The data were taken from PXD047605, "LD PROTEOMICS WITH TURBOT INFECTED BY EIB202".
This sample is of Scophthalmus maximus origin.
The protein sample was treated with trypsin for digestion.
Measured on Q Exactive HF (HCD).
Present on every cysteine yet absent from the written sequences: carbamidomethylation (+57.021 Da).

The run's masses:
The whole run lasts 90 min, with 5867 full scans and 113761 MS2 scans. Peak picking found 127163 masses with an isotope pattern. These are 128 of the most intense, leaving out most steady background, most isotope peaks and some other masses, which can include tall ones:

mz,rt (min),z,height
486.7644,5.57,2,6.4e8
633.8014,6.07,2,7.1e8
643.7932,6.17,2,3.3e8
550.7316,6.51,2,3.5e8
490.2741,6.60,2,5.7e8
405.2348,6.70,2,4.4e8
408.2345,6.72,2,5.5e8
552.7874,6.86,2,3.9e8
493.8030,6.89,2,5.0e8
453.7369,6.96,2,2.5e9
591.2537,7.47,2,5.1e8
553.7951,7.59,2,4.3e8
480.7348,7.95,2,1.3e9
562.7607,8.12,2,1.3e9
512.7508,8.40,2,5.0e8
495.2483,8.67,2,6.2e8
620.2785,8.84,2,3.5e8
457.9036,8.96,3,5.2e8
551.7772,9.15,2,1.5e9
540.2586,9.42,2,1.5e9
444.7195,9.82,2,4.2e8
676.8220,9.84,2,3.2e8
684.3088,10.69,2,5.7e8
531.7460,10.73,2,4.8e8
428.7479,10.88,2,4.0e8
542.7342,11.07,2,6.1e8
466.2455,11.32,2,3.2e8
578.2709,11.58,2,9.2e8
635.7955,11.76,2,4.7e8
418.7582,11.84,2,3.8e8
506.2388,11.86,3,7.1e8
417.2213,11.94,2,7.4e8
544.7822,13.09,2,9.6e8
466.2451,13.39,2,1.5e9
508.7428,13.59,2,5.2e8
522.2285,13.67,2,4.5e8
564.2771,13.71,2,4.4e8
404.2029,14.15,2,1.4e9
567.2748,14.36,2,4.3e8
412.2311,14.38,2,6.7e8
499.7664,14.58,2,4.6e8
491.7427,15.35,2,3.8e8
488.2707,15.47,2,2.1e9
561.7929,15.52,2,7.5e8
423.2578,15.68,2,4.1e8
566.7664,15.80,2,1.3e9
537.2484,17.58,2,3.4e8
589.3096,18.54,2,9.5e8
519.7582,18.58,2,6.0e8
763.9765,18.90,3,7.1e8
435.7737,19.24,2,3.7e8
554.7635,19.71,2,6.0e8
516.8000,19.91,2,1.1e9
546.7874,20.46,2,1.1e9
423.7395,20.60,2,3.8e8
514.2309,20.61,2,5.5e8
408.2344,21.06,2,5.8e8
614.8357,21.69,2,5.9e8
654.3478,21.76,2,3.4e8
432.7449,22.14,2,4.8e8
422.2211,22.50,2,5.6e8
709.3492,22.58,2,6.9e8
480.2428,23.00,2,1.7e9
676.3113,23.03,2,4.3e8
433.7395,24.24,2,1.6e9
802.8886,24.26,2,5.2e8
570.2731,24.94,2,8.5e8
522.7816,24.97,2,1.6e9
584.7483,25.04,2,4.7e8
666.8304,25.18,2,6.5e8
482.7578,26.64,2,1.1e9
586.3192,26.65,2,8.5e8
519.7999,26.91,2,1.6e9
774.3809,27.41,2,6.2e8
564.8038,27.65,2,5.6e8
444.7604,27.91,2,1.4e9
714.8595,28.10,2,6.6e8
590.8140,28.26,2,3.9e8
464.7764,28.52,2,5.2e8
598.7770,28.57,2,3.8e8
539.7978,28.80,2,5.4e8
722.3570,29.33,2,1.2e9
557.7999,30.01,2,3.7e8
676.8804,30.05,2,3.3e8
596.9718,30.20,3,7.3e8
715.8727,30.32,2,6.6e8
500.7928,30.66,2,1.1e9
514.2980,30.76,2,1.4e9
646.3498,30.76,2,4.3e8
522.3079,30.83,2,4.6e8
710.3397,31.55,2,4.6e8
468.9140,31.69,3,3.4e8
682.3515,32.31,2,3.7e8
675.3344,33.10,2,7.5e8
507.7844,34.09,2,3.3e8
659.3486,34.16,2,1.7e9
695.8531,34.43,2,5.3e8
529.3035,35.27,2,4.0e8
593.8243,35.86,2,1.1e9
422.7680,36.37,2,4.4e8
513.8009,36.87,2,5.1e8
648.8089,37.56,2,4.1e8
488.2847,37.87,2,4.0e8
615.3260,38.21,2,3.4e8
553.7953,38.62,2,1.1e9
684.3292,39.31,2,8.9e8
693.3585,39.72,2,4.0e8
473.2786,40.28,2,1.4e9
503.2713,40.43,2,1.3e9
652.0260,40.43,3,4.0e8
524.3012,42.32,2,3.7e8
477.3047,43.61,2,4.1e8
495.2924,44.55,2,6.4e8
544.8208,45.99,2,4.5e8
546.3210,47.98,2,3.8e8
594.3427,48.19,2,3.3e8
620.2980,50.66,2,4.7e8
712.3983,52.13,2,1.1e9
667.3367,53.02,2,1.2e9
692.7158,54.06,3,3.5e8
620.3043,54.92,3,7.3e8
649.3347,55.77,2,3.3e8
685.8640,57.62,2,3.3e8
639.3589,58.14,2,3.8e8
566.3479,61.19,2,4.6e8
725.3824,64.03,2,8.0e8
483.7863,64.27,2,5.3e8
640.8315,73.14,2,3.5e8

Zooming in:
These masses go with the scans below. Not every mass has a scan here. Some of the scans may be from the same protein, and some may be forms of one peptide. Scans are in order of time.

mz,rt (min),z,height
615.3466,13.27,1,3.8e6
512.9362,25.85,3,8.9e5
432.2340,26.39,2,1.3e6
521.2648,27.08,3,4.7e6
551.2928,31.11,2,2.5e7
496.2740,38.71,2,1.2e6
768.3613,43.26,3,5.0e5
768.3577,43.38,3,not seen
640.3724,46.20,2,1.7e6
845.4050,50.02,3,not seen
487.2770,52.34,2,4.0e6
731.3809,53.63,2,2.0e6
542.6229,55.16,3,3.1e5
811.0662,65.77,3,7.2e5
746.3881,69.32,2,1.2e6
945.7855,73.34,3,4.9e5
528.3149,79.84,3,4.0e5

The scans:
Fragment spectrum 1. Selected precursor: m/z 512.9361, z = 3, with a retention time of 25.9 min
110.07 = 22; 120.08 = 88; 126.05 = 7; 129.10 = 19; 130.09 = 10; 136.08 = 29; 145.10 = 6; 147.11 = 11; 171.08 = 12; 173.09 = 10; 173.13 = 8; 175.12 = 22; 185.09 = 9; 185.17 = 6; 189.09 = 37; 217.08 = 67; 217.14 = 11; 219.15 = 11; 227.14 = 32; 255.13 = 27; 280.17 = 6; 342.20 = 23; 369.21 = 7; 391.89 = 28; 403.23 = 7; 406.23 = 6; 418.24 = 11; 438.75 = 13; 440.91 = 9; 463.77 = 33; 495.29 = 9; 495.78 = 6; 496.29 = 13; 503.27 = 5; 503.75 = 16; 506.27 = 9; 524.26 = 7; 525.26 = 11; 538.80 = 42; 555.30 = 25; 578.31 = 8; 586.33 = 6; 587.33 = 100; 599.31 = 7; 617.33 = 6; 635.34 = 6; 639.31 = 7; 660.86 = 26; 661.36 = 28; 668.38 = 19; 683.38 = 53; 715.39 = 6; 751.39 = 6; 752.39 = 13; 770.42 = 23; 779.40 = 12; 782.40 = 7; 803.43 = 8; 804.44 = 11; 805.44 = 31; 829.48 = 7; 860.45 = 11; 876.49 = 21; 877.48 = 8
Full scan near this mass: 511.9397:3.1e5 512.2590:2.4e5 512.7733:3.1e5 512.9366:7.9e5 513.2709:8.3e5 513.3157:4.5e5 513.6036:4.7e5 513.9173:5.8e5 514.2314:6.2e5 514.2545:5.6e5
Assignment: SEFPSIAHLHSVGR
Confidence in the match: 0.99
From: Carboxypeptidase D, a (cpda, A0A2U9B568)
Ion assignments:
110.07 → imm(H)
120.08 → imm(F)
175.12 → y1
185.09 → internal PS
189.09 → a2
217.08 → b2
369.21 → internal PSIA
391.89 → y11+++
403.23 → y7++
418.24 → y4
438.75 → y8++
440.91 → y12+++
495.29 → y9++
538.80 → y10++
555.30 → y5
578.31 → y11-H2O++
587.33 → y11++
660.86 → y12++
661.36 → y12++ iso1
668.38 → y6
805.44 → y7
876.49 → y8

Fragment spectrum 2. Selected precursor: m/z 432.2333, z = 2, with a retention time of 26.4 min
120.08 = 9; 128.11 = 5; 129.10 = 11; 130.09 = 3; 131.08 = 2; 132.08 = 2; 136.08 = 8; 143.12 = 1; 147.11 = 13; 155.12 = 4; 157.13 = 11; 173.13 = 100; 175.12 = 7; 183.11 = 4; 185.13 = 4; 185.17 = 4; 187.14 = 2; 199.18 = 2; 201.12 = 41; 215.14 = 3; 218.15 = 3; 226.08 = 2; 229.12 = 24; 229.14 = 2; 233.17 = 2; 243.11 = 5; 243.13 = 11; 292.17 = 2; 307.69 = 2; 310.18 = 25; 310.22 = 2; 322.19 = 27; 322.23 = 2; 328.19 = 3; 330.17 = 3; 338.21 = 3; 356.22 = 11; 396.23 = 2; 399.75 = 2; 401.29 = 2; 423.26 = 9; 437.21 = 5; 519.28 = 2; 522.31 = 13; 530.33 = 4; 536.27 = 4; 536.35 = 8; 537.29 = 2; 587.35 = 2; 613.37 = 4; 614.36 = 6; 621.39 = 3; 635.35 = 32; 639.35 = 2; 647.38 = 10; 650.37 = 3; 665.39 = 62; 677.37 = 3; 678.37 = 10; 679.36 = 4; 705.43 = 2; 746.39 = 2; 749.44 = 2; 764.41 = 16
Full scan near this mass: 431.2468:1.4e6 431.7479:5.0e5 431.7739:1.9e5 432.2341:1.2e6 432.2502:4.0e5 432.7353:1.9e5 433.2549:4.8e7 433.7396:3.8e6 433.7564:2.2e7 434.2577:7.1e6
Assignment: VEVVDFR
Confidence in the match: 0.50
Could also be: VEVDVFR, probability 0.50
Different peptides fit this precursor.
From: Carboxypeptidase D, a (cpda, A0A2U9B568), if the peptide is right
Ion assignments (best match):
120.08 → imm(F)
175.12 → y1
201.12 → a2
229.12 → b2
310.18 → b3-H2O
322.19 → y2
328.19 → b3
437.21 → y3
635.35 → y5
746.39 → y6-H2O

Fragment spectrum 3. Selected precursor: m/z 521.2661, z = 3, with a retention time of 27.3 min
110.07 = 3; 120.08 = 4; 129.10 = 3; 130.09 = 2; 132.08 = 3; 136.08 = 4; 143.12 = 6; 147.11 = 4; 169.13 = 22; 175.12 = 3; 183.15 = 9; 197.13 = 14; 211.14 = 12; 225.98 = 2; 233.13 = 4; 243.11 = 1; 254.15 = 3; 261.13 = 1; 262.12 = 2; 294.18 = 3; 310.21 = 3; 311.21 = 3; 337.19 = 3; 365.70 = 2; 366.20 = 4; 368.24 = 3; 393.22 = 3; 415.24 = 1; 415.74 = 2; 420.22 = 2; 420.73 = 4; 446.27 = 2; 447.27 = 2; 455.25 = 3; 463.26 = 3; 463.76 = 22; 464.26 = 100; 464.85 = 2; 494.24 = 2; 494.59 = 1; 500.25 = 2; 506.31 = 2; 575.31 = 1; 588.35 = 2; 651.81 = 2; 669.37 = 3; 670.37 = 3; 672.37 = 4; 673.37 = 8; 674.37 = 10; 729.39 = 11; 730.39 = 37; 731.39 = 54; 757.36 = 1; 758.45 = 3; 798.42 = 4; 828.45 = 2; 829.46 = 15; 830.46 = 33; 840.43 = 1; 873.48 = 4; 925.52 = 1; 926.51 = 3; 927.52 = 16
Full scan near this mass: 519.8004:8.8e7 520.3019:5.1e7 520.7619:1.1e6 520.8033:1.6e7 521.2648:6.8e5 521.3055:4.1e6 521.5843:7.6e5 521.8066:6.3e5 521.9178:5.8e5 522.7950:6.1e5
Assignment: no peptide assigned
Several fragments fit a peptide of similar m/z: IPVGPETLGR, charge 2, m/z 519.80; its peaks: y1 175.12, b2 211.14, b3 310.21, y4 446.27, y6 672.37, y7 729.39, y8 828.45

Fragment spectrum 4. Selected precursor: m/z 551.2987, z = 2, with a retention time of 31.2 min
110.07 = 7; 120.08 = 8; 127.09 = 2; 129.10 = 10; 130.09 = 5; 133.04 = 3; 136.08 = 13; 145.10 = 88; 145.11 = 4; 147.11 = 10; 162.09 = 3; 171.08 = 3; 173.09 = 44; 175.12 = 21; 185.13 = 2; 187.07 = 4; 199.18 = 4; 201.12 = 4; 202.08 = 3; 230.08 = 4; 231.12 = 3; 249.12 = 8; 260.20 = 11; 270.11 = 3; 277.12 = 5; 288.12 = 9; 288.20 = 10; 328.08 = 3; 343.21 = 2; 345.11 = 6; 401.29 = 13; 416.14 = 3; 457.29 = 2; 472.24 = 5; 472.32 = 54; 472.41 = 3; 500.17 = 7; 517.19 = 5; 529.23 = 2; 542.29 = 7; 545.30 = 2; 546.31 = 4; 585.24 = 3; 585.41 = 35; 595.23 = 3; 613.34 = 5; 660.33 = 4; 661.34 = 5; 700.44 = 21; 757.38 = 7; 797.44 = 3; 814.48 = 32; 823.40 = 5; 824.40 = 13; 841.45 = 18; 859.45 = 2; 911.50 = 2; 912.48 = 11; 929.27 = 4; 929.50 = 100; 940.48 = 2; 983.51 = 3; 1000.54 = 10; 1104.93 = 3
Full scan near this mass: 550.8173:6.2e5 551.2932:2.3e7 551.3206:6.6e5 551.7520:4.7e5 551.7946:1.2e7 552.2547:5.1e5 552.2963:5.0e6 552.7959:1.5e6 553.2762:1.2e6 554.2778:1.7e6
Assignment: TADNDIALLR
Confidence in the match: 0.99
From: Coagulation factor VII (F7, A0A2U9AV91)
Ion assignments:
145.10 → a2
173.09 → b2
175.12 → y1
185.13 → internal IA
187.07 → internal AD
202.08 → internal DN-CO
230.08 → internal DN
270.11 → b3-H2O
288.12 → b3
288.20 → y2
345.11 → internal DND
401.29 → y3
416.14 → internal ADND
472.32 → y4
500.17 → b5-NH3
517.19 → b5
542.29 → precursor-H2O++
585.41 → y5
700.44 → y6
797.44 → y7-NH3
814.48 → y7
911.50 → y8-H2O
912.48 → y8-NH3
929.50 → y8
983.51 → y9-NH3
1000.54 → y9

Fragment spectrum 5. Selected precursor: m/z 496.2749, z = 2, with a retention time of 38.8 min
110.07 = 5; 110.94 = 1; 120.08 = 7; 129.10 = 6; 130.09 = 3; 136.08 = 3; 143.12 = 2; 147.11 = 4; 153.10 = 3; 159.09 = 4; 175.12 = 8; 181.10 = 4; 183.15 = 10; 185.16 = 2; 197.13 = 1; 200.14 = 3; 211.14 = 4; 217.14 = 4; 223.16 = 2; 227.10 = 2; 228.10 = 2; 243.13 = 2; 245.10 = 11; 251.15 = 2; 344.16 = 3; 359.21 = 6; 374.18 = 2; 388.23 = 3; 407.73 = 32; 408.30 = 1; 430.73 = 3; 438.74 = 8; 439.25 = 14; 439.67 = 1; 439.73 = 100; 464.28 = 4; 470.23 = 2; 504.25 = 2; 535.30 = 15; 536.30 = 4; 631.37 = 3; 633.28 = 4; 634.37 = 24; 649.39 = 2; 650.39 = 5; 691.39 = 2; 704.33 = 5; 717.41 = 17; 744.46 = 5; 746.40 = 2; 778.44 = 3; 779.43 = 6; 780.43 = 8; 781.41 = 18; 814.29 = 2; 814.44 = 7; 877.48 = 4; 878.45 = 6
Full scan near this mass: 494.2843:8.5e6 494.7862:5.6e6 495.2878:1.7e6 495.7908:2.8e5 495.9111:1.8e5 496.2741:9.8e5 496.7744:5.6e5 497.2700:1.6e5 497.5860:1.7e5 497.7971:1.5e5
Assignment: LPM(ox)VFNVR
Confidence in the match: 0.99
From: Putative UDP-glucuronosyltransferase 2C1-like (SMAX5B_012939, A0A2U9BA45)
Ion assignments:
120.08 → imm(F)
175.12 → y1
183.15 → a2
211.14 → b2
245.10 → internal PM(ox)
344.16 → internal PM(ox)V
388.23 → y3
407.73 → y7-CH4SO++
439.73 → y7++
464.28 → precursor-CH4SO++
535.30 → y4
634.37 → y5
717.41 → y6-CH4SO
781.41 → y6
878.45 → y7

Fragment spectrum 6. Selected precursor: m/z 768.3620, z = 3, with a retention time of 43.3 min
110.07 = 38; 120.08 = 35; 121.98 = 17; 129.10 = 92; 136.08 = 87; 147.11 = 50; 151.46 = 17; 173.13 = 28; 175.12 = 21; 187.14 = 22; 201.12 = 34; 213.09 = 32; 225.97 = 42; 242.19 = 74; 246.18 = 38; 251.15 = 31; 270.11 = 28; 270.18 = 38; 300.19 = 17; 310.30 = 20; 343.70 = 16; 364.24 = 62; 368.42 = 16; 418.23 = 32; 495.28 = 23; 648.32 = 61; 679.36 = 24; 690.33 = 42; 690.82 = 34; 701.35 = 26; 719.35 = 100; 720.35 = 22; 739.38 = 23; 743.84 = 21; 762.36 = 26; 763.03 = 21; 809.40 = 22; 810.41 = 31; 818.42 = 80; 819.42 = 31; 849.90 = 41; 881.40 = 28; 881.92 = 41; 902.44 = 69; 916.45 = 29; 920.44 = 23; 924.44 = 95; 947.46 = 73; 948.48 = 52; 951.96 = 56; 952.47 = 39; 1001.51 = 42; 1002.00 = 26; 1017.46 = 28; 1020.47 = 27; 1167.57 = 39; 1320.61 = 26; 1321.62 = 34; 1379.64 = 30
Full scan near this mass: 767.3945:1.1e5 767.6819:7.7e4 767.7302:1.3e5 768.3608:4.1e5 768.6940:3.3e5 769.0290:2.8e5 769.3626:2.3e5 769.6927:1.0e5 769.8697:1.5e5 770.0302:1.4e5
Assignment: IHIMPSMNPDGYEVATEGDVK
Confidence in the match: 0.99
From: Carboxypeptidase D, a (cpda, A0A2U9B568)
Ion assignments:
110.07 → imm(H)
129.10 → y1-H2O
136.08 → imm(Y)
147.11 → y1
213.09 → internal PD
246.18 → y2
251.15 → b2
270.11 → internal PDG
364.24 → b3
418.23 → y4
495.28 → b4
648.32 → y6
679.36 → b6
690.33 → y13++
701.35 → y7-H2O
719.35 → y7
762.36 → precursor-H2O+++
810.41 → b7
818.42 → y8
924.44 → b8
947.46 → y9
1167.57 → y11
1379.64 → y13

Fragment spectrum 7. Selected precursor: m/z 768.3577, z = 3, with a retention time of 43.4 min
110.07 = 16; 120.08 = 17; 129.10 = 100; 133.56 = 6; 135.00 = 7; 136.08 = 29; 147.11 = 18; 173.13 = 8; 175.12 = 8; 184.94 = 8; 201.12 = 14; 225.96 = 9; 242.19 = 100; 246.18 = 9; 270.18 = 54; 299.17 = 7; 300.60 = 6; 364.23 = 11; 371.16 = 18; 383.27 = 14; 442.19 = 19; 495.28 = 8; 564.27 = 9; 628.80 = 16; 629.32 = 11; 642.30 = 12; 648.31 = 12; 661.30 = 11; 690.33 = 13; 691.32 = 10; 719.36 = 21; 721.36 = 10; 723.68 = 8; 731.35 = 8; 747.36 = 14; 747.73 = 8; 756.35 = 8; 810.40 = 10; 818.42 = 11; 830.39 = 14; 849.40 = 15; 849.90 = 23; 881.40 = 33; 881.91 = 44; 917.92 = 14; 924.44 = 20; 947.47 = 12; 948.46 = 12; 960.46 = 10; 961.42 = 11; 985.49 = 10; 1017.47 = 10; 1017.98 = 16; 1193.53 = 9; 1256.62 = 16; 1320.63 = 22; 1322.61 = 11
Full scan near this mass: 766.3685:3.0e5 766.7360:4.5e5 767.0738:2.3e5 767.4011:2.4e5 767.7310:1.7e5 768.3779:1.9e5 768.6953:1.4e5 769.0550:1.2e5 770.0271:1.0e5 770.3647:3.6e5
Same precursor as scan 6 and at about the same time. Shared peaks include scan 6's b8, y1, y2, y6, y7, y8, y9 and y13++.
Assignment: IHIMPSMNPDGYEVATEGDVK
Confidence in the match: 0.99
From: Carboxypeptidase D, a (cpda, A0A2U9B568)
Ion assignments:
110.07 → imm(H)
129.10 → y1-H2O
136.08 → imm(Y)
147.11 → y1
246.18 → y2
364.23 → b3
495.28 → b4
648.31 → y6
690.33 → y13++
719.36 → y7
747.36 → y14++
810.40 → b7
818.42 → y8
924.44 → b8
947.47 → y9
961.42 → y18-H2O++
1193.53 → b11

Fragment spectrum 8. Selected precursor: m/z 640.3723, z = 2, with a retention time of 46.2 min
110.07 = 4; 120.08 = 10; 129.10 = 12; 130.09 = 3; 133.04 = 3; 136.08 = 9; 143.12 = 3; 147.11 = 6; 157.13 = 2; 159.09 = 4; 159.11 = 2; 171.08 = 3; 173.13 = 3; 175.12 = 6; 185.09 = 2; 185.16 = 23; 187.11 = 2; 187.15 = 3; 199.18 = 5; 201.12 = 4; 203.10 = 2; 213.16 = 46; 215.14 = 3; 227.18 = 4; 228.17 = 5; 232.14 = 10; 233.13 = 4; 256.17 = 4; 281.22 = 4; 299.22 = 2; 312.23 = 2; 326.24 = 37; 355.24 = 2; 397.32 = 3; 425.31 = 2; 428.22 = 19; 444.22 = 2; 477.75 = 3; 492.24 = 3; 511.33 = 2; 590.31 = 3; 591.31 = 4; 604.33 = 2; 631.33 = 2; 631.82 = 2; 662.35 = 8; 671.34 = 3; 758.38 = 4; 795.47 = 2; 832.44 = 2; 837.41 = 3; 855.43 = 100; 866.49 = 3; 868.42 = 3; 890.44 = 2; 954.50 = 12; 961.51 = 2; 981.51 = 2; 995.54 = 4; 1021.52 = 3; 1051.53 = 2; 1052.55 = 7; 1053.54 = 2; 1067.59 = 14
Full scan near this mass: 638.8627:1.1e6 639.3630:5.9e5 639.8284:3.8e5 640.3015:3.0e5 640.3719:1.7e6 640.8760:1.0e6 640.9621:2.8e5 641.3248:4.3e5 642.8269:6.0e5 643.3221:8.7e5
Assignment: IVIVPSINPDGR
Confidence in the match: 0.99
From: Carboxypeptidase D, a (cpda, A0A2U9B568)
Ion assignments:
173.13 → internal SI-CO
175.12 → y1
185.09 → internal PS
185.16 → a2
201.12 → internal SI
213.16 → b2
232.14 → y2
312.23 → internal VIV
326.24 → b3
397.32 → a4
425.31 → b4
428.22 → y8++
444.22 → y4
477.75 → y9++
671.34 → y6
758.38 → y7
837.41 → y8-H2O
855.43 → y8
954.50 → y9
1067.59 → y10

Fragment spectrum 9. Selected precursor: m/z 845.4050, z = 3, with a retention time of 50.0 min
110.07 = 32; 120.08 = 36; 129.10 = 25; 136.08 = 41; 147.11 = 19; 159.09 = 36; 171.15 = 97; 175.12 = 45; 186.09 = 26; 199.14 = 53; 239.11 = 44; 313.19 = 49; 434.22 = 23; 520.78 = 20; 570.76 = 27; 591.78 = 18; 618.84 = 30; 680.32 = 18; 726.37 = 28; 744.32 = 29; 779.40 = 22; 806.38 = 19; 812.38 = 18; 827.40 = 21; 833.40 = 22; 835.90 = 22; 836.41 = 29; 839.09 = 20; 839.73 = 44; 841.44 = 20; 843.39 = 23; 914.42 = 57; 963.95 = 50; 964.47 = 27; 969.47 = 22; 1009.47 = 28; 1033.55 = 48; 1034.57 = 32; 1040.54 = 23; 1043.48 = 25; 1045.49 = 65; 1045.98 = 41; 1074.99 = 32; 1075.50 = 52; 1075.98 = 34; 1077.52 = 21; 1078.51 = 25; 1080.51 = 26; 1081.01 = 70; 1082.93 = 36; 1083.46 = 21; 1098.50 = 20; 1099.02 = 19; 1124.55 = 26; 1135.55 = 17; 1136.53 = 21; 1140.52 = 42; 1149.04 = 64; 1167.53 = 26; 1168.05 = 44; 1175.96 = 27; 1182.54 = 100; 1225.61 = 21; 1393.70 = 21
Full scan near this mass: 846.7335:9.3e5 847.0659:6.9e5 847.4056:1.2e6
Assignment: no confident match

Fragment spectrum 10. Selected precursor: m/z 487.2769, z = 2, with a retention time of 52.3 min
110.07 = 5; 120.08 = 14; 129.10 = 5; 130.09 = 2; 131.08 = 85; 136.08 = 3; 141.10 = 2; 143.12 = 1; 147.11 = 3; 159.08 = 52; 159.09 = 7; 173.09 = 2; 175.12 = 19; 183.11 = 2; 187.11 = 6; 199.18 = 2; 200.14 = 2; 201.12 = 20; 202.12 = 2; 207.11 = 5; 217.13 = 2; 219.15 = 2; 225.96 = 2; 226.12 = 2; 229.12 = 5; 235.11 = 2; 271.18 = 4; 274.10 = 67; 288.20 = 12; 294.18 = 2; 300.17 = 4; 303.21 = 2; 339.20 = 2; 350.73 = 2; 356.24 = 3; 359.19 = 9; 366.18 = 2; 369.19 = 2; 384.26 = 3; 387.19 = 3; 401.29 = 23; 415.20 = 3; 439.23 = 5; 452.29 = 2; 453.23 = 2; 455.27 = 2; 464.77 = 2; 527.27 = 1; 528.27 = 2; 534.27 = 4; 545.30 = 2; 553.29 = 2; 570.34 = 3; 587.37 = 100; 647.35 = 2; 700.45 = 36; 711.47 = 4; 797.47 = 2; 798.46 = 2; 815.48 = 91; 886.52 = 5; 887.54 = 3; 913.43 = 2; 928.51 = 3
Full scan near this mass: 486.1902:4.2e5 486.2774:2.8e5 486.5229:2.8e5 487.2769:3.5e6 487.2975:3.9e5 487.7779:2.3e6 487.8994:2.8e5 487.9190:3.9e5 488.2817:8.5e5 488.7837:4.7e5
Assignment: SADIWLLR
Confidence in the match: 0.99
From: Putative UDP-glucuronosyltransferase 2C1-like (SMAX5B_012939, A0A2U9BA45)
Ion assignments:
131.08 → a2
159.08 → b2
159.09 → imm(W)
175.12 → y1
201.12 → internal DI-CO
229.12 → internal DI
271.18 → y2-NH3
274.10 → b3
288.20 → y2
294.18 → y4++
300.17 → internal IW
350.73 → y5++
359.19 → a4
384.26 → y3-NH3
387.19 → b4
401.29 → y3
415.20 → internal DIW
570.34 → y4-NH3
587.37 → y4
700.45 → y5
797.47 → y6-H2O
815.48 → y6
886.52 → y7

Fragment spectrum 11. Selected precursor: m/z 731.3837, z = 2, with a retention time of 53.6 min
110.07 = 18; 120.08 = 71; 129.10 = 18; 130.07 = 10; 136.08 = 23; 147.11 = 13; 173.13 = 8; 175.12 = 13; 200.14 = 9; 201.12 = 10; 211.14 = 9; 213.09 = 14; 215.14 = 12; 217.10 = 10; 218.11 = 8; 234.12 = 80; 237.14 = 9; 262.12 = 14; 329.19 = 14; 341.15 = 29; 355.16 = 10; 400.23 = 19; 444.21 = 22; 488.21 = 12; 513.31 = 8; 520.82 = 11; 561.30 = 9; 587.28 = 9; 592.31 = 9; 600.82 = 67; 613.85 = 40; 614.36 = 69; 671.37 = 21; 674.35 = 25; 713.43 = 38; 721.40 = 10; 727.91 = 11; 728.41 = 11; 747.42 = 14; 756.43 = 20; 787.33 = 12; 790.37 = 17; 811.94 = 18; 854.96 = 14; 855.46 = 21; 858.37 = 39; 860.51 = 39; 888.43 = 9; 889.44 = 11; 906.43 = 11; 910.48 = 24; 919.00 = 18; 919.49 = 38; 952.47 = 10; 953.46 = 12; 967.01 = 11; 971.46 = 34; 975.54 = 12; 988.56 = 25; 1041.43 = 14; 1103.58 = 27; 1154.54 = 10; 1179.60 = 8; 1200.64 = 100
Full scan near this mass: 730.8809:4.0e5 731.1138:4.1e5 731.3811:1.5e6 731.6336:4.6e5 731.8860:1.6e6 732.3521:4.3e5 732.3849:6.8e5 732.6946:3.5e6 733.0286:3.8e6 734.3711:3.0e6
Assignment: NFPDQFVTIAGPR
Confidence in the match: 0.90
From: Carboxypeptidase D, a (cpda, A0A2U9B568)
Ion assignments:
120.08 → imm(F)
173.13 → internal VT-CO
175.12 → y1
201.12 → internal VT
213.09 → internal PD
215.14 → internal TI
234.12 → a2
262.12 → b2
329.19 → y3
341.15 → internal PDQ
400.23 → y4
488.21 → internal FPDQ
513.31 → y5
587.28 → internal PDQFV
592.31 → y11-NH3++
600.82 → y11++
614.36 → y6
674.35 → y12++
713.43 → y7
860.51 → y8
988.56 → y9
1103.58 → y10
1200.64 → y11

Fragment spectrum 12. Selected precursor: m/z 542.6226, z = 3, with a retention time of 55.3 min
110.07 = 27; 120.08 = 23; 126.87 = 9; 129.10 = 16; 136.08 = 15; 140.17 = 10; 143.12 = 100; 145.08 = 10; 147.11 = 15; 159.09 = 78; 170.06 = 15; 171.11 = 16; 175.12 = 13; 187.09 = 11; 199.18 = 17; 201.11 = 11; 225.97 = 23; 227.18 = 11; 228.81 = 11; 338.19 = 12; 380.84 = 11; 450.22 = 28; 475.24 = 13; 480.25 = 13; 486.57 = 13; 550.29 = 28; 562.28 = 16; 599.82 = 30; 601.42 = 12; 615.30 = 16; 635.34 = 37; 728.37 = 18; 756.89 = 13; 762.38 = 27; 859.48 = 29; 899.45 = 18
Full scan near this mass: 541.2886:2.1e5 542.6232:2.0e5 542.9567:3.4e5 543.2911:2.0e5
Assignment: GLWAVSLHTVSGWGR
Confidence in the match: 0.99
From: Coagulation factor VII (F7, A0A2U9AV91)
Ion assignments:
110.07 → imm(H)
143.12 → a2
159.09 → imm(W)
171.11 → b2
175.12 → y1
338.19 → internal SLH
450.22 → y8++
475.24 → y4
550.29 → y10++
562.28 → y5
599.82 → y11++
635.34 → y12++
728.37 → y13++
762.38 → y7
899.45 → y8

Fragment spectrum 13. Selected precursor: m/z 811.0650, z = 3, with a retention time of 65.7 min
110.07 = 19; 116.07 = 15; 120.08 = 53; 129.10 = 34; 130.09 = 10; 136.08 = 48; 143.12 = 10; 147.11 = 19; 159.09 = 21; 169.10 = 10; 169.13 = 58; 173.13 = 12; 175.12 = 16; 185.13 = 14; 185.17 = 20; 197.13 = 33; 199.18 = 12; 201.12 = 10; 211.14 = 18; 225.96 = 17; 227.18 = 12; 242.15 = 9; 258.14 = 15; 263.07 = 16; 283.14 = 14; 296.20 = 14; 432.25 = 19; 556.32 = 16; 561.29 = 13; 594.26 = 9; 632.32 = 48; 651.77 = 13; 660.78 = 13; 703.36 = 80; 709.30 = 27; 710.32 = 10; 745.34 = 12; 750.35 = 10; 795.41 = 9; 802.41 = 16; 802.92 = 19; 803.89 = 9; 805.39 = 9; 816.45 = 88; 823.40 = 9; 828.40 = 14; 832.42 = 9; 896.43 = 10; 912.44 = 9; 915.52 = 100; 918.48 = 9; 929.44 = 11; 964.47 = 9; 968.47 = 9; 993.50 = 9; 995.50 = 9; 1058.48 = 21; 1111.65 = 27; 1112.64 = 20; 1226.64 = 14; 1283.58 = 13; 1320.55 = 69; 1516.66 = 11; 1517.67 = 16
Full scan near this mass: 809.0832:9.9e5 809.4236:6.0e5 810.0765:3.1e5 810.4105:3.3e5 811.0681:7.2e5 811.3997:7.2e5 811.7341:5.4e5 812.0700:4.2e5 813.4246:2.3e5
Assignment: IPFYGSYTEM(ox)DPVVIAAEGVEK
Confidence in the match: 0.99
From: signal-recognition-particle GTPase (F2P81_002909, A0A6A4TLK5)
Ion assignments:
120.08 → imm(F)
129.10 → y1-H2O
130.09 → y1-NH3
136.08 → imm(Y)
147.11 → y1
169.13 → internal PV-CO
185.13 → internal IA
197.13 → internal PV
211.14 → b2
258.14 → y2-H2O
263.07 → internal M(ox)D
296.20 → internal PVV
432.25 → y4
556.32 → y11++
561.29 → y5
632.32 → y6
703.36 → y7
802.41 → y15++
802.92 → y15++ iso1
805.39 → precursor-NH3+++
816.45 → y8
828.40 → b7
915.52 → y9
929.44 → b8
1058.48 → b9
1111.65 → y11
1226.64 → y12
1320.55 → b11
1516.66 → b13
1517.67 → b13 iso1

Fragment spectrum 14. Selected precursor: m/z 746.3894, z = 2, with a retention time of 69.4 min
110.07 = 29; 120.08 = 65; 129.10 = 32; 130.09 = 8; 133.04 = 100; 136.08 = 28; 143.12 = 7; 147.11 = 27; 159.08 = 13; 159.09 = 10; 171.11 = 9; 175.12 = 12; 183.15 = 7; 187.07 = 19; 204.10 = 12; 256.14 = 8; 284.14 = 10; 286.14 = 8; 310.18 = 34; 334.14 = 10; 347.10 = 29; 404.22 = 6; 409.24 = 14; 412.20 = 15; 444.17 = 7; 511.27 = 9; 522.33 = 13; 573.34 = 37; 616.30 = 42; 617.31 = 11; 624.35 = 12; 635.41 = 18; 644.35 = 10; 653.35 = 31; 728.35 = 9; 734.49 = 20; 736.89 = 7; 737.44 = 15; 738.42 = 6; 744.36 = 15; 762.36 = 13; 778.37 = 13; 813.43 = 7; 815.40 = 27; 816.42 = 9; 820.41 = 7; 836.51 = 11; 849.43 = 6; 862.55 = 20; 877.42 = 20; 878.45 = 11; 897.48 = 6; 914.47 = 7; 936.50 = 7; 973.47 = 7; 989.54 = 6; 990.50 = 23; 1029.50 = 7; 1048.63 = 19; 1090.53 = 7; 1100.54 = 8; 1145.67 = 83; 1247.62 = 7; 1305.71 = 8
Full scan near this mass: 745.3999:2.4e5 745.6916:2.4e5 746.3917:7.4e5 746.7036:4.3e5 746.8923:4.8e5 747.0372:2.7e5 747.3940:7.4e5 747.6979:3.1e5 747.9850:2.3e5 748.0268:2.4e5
Assignment: GECPWQVLLVYK
Confidence in the match: 0.99
From: Coagulation factor VII (F7, A0A2U9AV91)
Ion assignments:
129.10 → y1-H2O
130.09 → y1-NH3
133.04 → imm(C(cam))
136.08 → imm(Y)
147.11 → y1
159.08 → a2
159.09 → imm(W)
187.07 → b2
310.18 → y2
347.10 → b3
409.24 → y3
412.20 → internal PWQ
444.17 → internal CPW
511.27 → internal PWQV
522.33 → y4
573.34 → y9++
624.35 → internal PWQVL
635.41 → y5
653.35 → y10++
734.49 → y6
862.55 → y7
1048.63 → y8
1145.67 → y9
1305.71 → y10
Probable second peptide in the scan: M(ox)LVGM(ox)VDVIFADVAQPDQTR, charge 3, m/z 746.36; its peaks: y1 175.12, y3 404.22, y5 616.30, y7 815.40, b8 877.42, y8 914.47, b9 990.50, y9 1029.50, y10 1100.54

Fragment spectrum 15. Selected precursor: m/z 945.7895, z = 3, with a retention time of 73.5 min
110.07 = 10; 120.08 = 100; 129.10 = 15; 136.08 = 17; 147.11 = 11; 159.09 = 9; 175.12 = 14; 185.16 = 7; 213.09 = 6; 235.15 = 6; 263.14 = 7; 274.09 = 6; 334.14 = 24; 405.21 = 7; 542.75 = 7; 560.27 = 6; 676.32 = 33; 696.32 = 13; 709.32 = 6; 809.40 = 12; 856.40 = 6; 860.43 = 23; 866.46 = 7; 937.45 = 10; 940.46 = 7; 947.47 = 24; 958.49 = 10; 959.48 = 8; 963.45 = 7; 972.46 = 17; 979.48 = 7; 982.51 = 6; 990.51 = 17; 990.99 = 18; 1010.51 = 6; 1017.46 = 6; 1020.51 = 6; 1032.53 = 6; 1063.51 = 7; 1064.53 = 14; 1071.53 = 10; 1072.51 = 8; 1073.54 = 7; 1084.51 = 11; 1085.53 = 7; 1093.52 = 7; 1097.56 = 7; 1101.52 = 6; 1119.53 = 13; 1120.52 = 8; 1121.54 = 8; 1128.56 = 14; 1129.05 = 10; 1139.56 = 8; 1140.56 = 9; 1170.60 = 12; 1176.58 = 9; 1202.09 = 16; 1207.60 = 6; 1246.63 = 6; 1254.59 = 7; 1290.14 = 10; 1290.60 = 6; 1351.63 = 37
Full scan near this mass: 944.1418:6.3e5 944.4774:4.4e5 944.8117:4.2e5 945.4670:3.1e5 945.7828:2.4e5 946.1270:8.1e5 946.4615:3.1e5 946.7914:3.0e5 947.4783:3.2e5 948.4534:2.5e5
Assignment: ADFVFEFPRPTM(ox)PNVVYIGGFQCK
Confidence in the match: 0.35
Could also be: something else, probability 0.65
From: Putative UDP-glucuronosyltransferase 2C1-like (SMAX5B_012939, A0A2U9BA45), if the peptide is right
Ion assignments:
120.08 → imm(F)
129.10 → y1-H2O
136.08 → imm(Y)
147.11 → y1
334.14 → b3
696.32 → y6
709.32 → b6
809.40 → y7
972.46 → y8
990.51 → y17++
1071.53 → y9
1119.53 → y19-H2O++
1128.56 → y19++
1170.60 → y10
1202.09 → y20++
1290.60 → b11-NH3

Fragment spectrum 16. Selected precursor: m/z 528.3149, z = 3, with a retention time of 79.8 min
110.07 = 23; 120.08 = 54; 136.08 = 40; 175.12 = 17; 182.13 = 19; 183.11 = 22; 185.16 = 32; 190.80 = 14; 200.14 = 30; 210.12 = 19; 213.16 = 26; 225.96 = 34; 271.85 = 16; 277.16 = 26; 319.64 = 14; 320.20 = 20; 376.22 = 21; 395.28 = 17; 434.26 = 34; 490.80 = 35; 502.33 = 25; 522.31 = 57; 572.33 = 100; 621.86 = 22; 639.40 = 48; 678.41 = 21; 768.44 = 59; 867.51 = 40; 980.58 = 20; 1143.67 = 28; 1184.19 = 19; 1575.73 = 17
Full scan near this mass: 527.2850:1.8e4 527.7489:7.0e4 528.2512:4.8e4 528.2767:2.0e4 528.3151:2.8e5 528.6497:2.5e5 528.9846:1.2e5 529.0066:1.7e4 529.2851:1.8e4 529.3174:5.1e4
Assignment: QVLVYLVEHLLTR
Confidence in the match: 0.99
From: Carboxypeptidase D, a (cpda, A0A2U9B568)
Ion assignments:
110.07 → imm(H)
136.08 → imm(Y)
175.12 → y1
185.16 → internal VL-CO
200.14 → a2
210.12 → b2-H2O
213.16 → internal VL
277.16 → internal YL
320.20 → y5++
376.22 → internal LVY
434.26 → y7++
490.80 → y8++
502.33 → y4
522.31 → precursor-H2O+++
572.33 → y9++
621.86 → y10++
639.40 → y5
678.41 → y11++
768.44 → y6
867.51 → y7
980.58 → y8
1143.67 → y9

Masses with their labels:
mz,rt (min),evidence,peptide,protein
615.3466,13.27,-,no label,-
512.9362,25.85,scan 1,SEFPSIAHLHSVGR,cpda
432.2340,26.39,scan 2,VEVVDFR (uncertain),"cpda, if the peptide is right"
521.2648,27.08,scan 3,no label,-
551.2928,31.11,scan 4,TADNDIALLR,Coagulation factor VII (A0A2U9AV91)
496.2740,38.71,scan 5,LPM(ox)VFNVR,Putative UDP-glucuronosyltransferase 2C1-like (A0A2U9BA45)
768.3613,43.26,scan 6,IHIMPSMNPDGYEVATEGDVK,cpda
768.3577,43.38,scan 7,IHIMPSMNPDGYEVATEGDVK,cpda
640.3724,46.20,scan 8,IVIVPSINPDGR,cpda
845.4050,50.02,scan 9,no label,-
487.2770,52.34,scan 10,SADIWLLR,Putative UDP-glucuronosyltransferase 2C1-like (A0A2U9BA45)
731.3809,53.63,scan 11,NFPDQFVTIAGPR,cpda
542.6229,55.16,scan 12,GLWAVSLHTVSGWGR,Coagulation factor VII (A0A2U9AV91)
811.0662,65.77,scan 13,IPFYGSYTEM(ox)DPVVIAAEGVEK,signal-recognition-particle GTPase (A0A6A4TLK5)
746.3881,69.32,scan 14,GECPWQVLLVYK,Coagulation factor VII (A0A2U9AV91)
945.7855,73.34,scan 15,ADFVFEFPRPTM(ox)PNVVYIGGFQCK (only a guess),"Putative UDP-glucuronosyltransferase 2C1-like (A0A2U9BA45), if the peptide is right"
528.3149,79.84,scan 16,QVLVYLVEHLLTR,cpda

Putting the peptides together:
- Scans 1, 6, 7, 8, 11 and 16: 5 peptides of Carboxypeptidase D, a (cpda, A0A2U9B568). These scans cover residues 119-131, 506-519, 588-608, 624-636 and 1008-1019 of its 1365 residues. Scan 2 may belong here too.
- Scans 4, 12 and 14: 3 peptides of Coagulation factor VII (F7, A0A2U9AV91). These scans cover residues 205-216, 280-289 and 314-328 of its 447 residues.
- Scans 5 and 10: 2 peptides of Putative UDP-glucuronosyltransferase 2C1-like (SMAX5B_012939, A0A2U9BA45). These scans cover residues 372-379 and 456-463 of its 731 residues. Scan 15 may belong here too.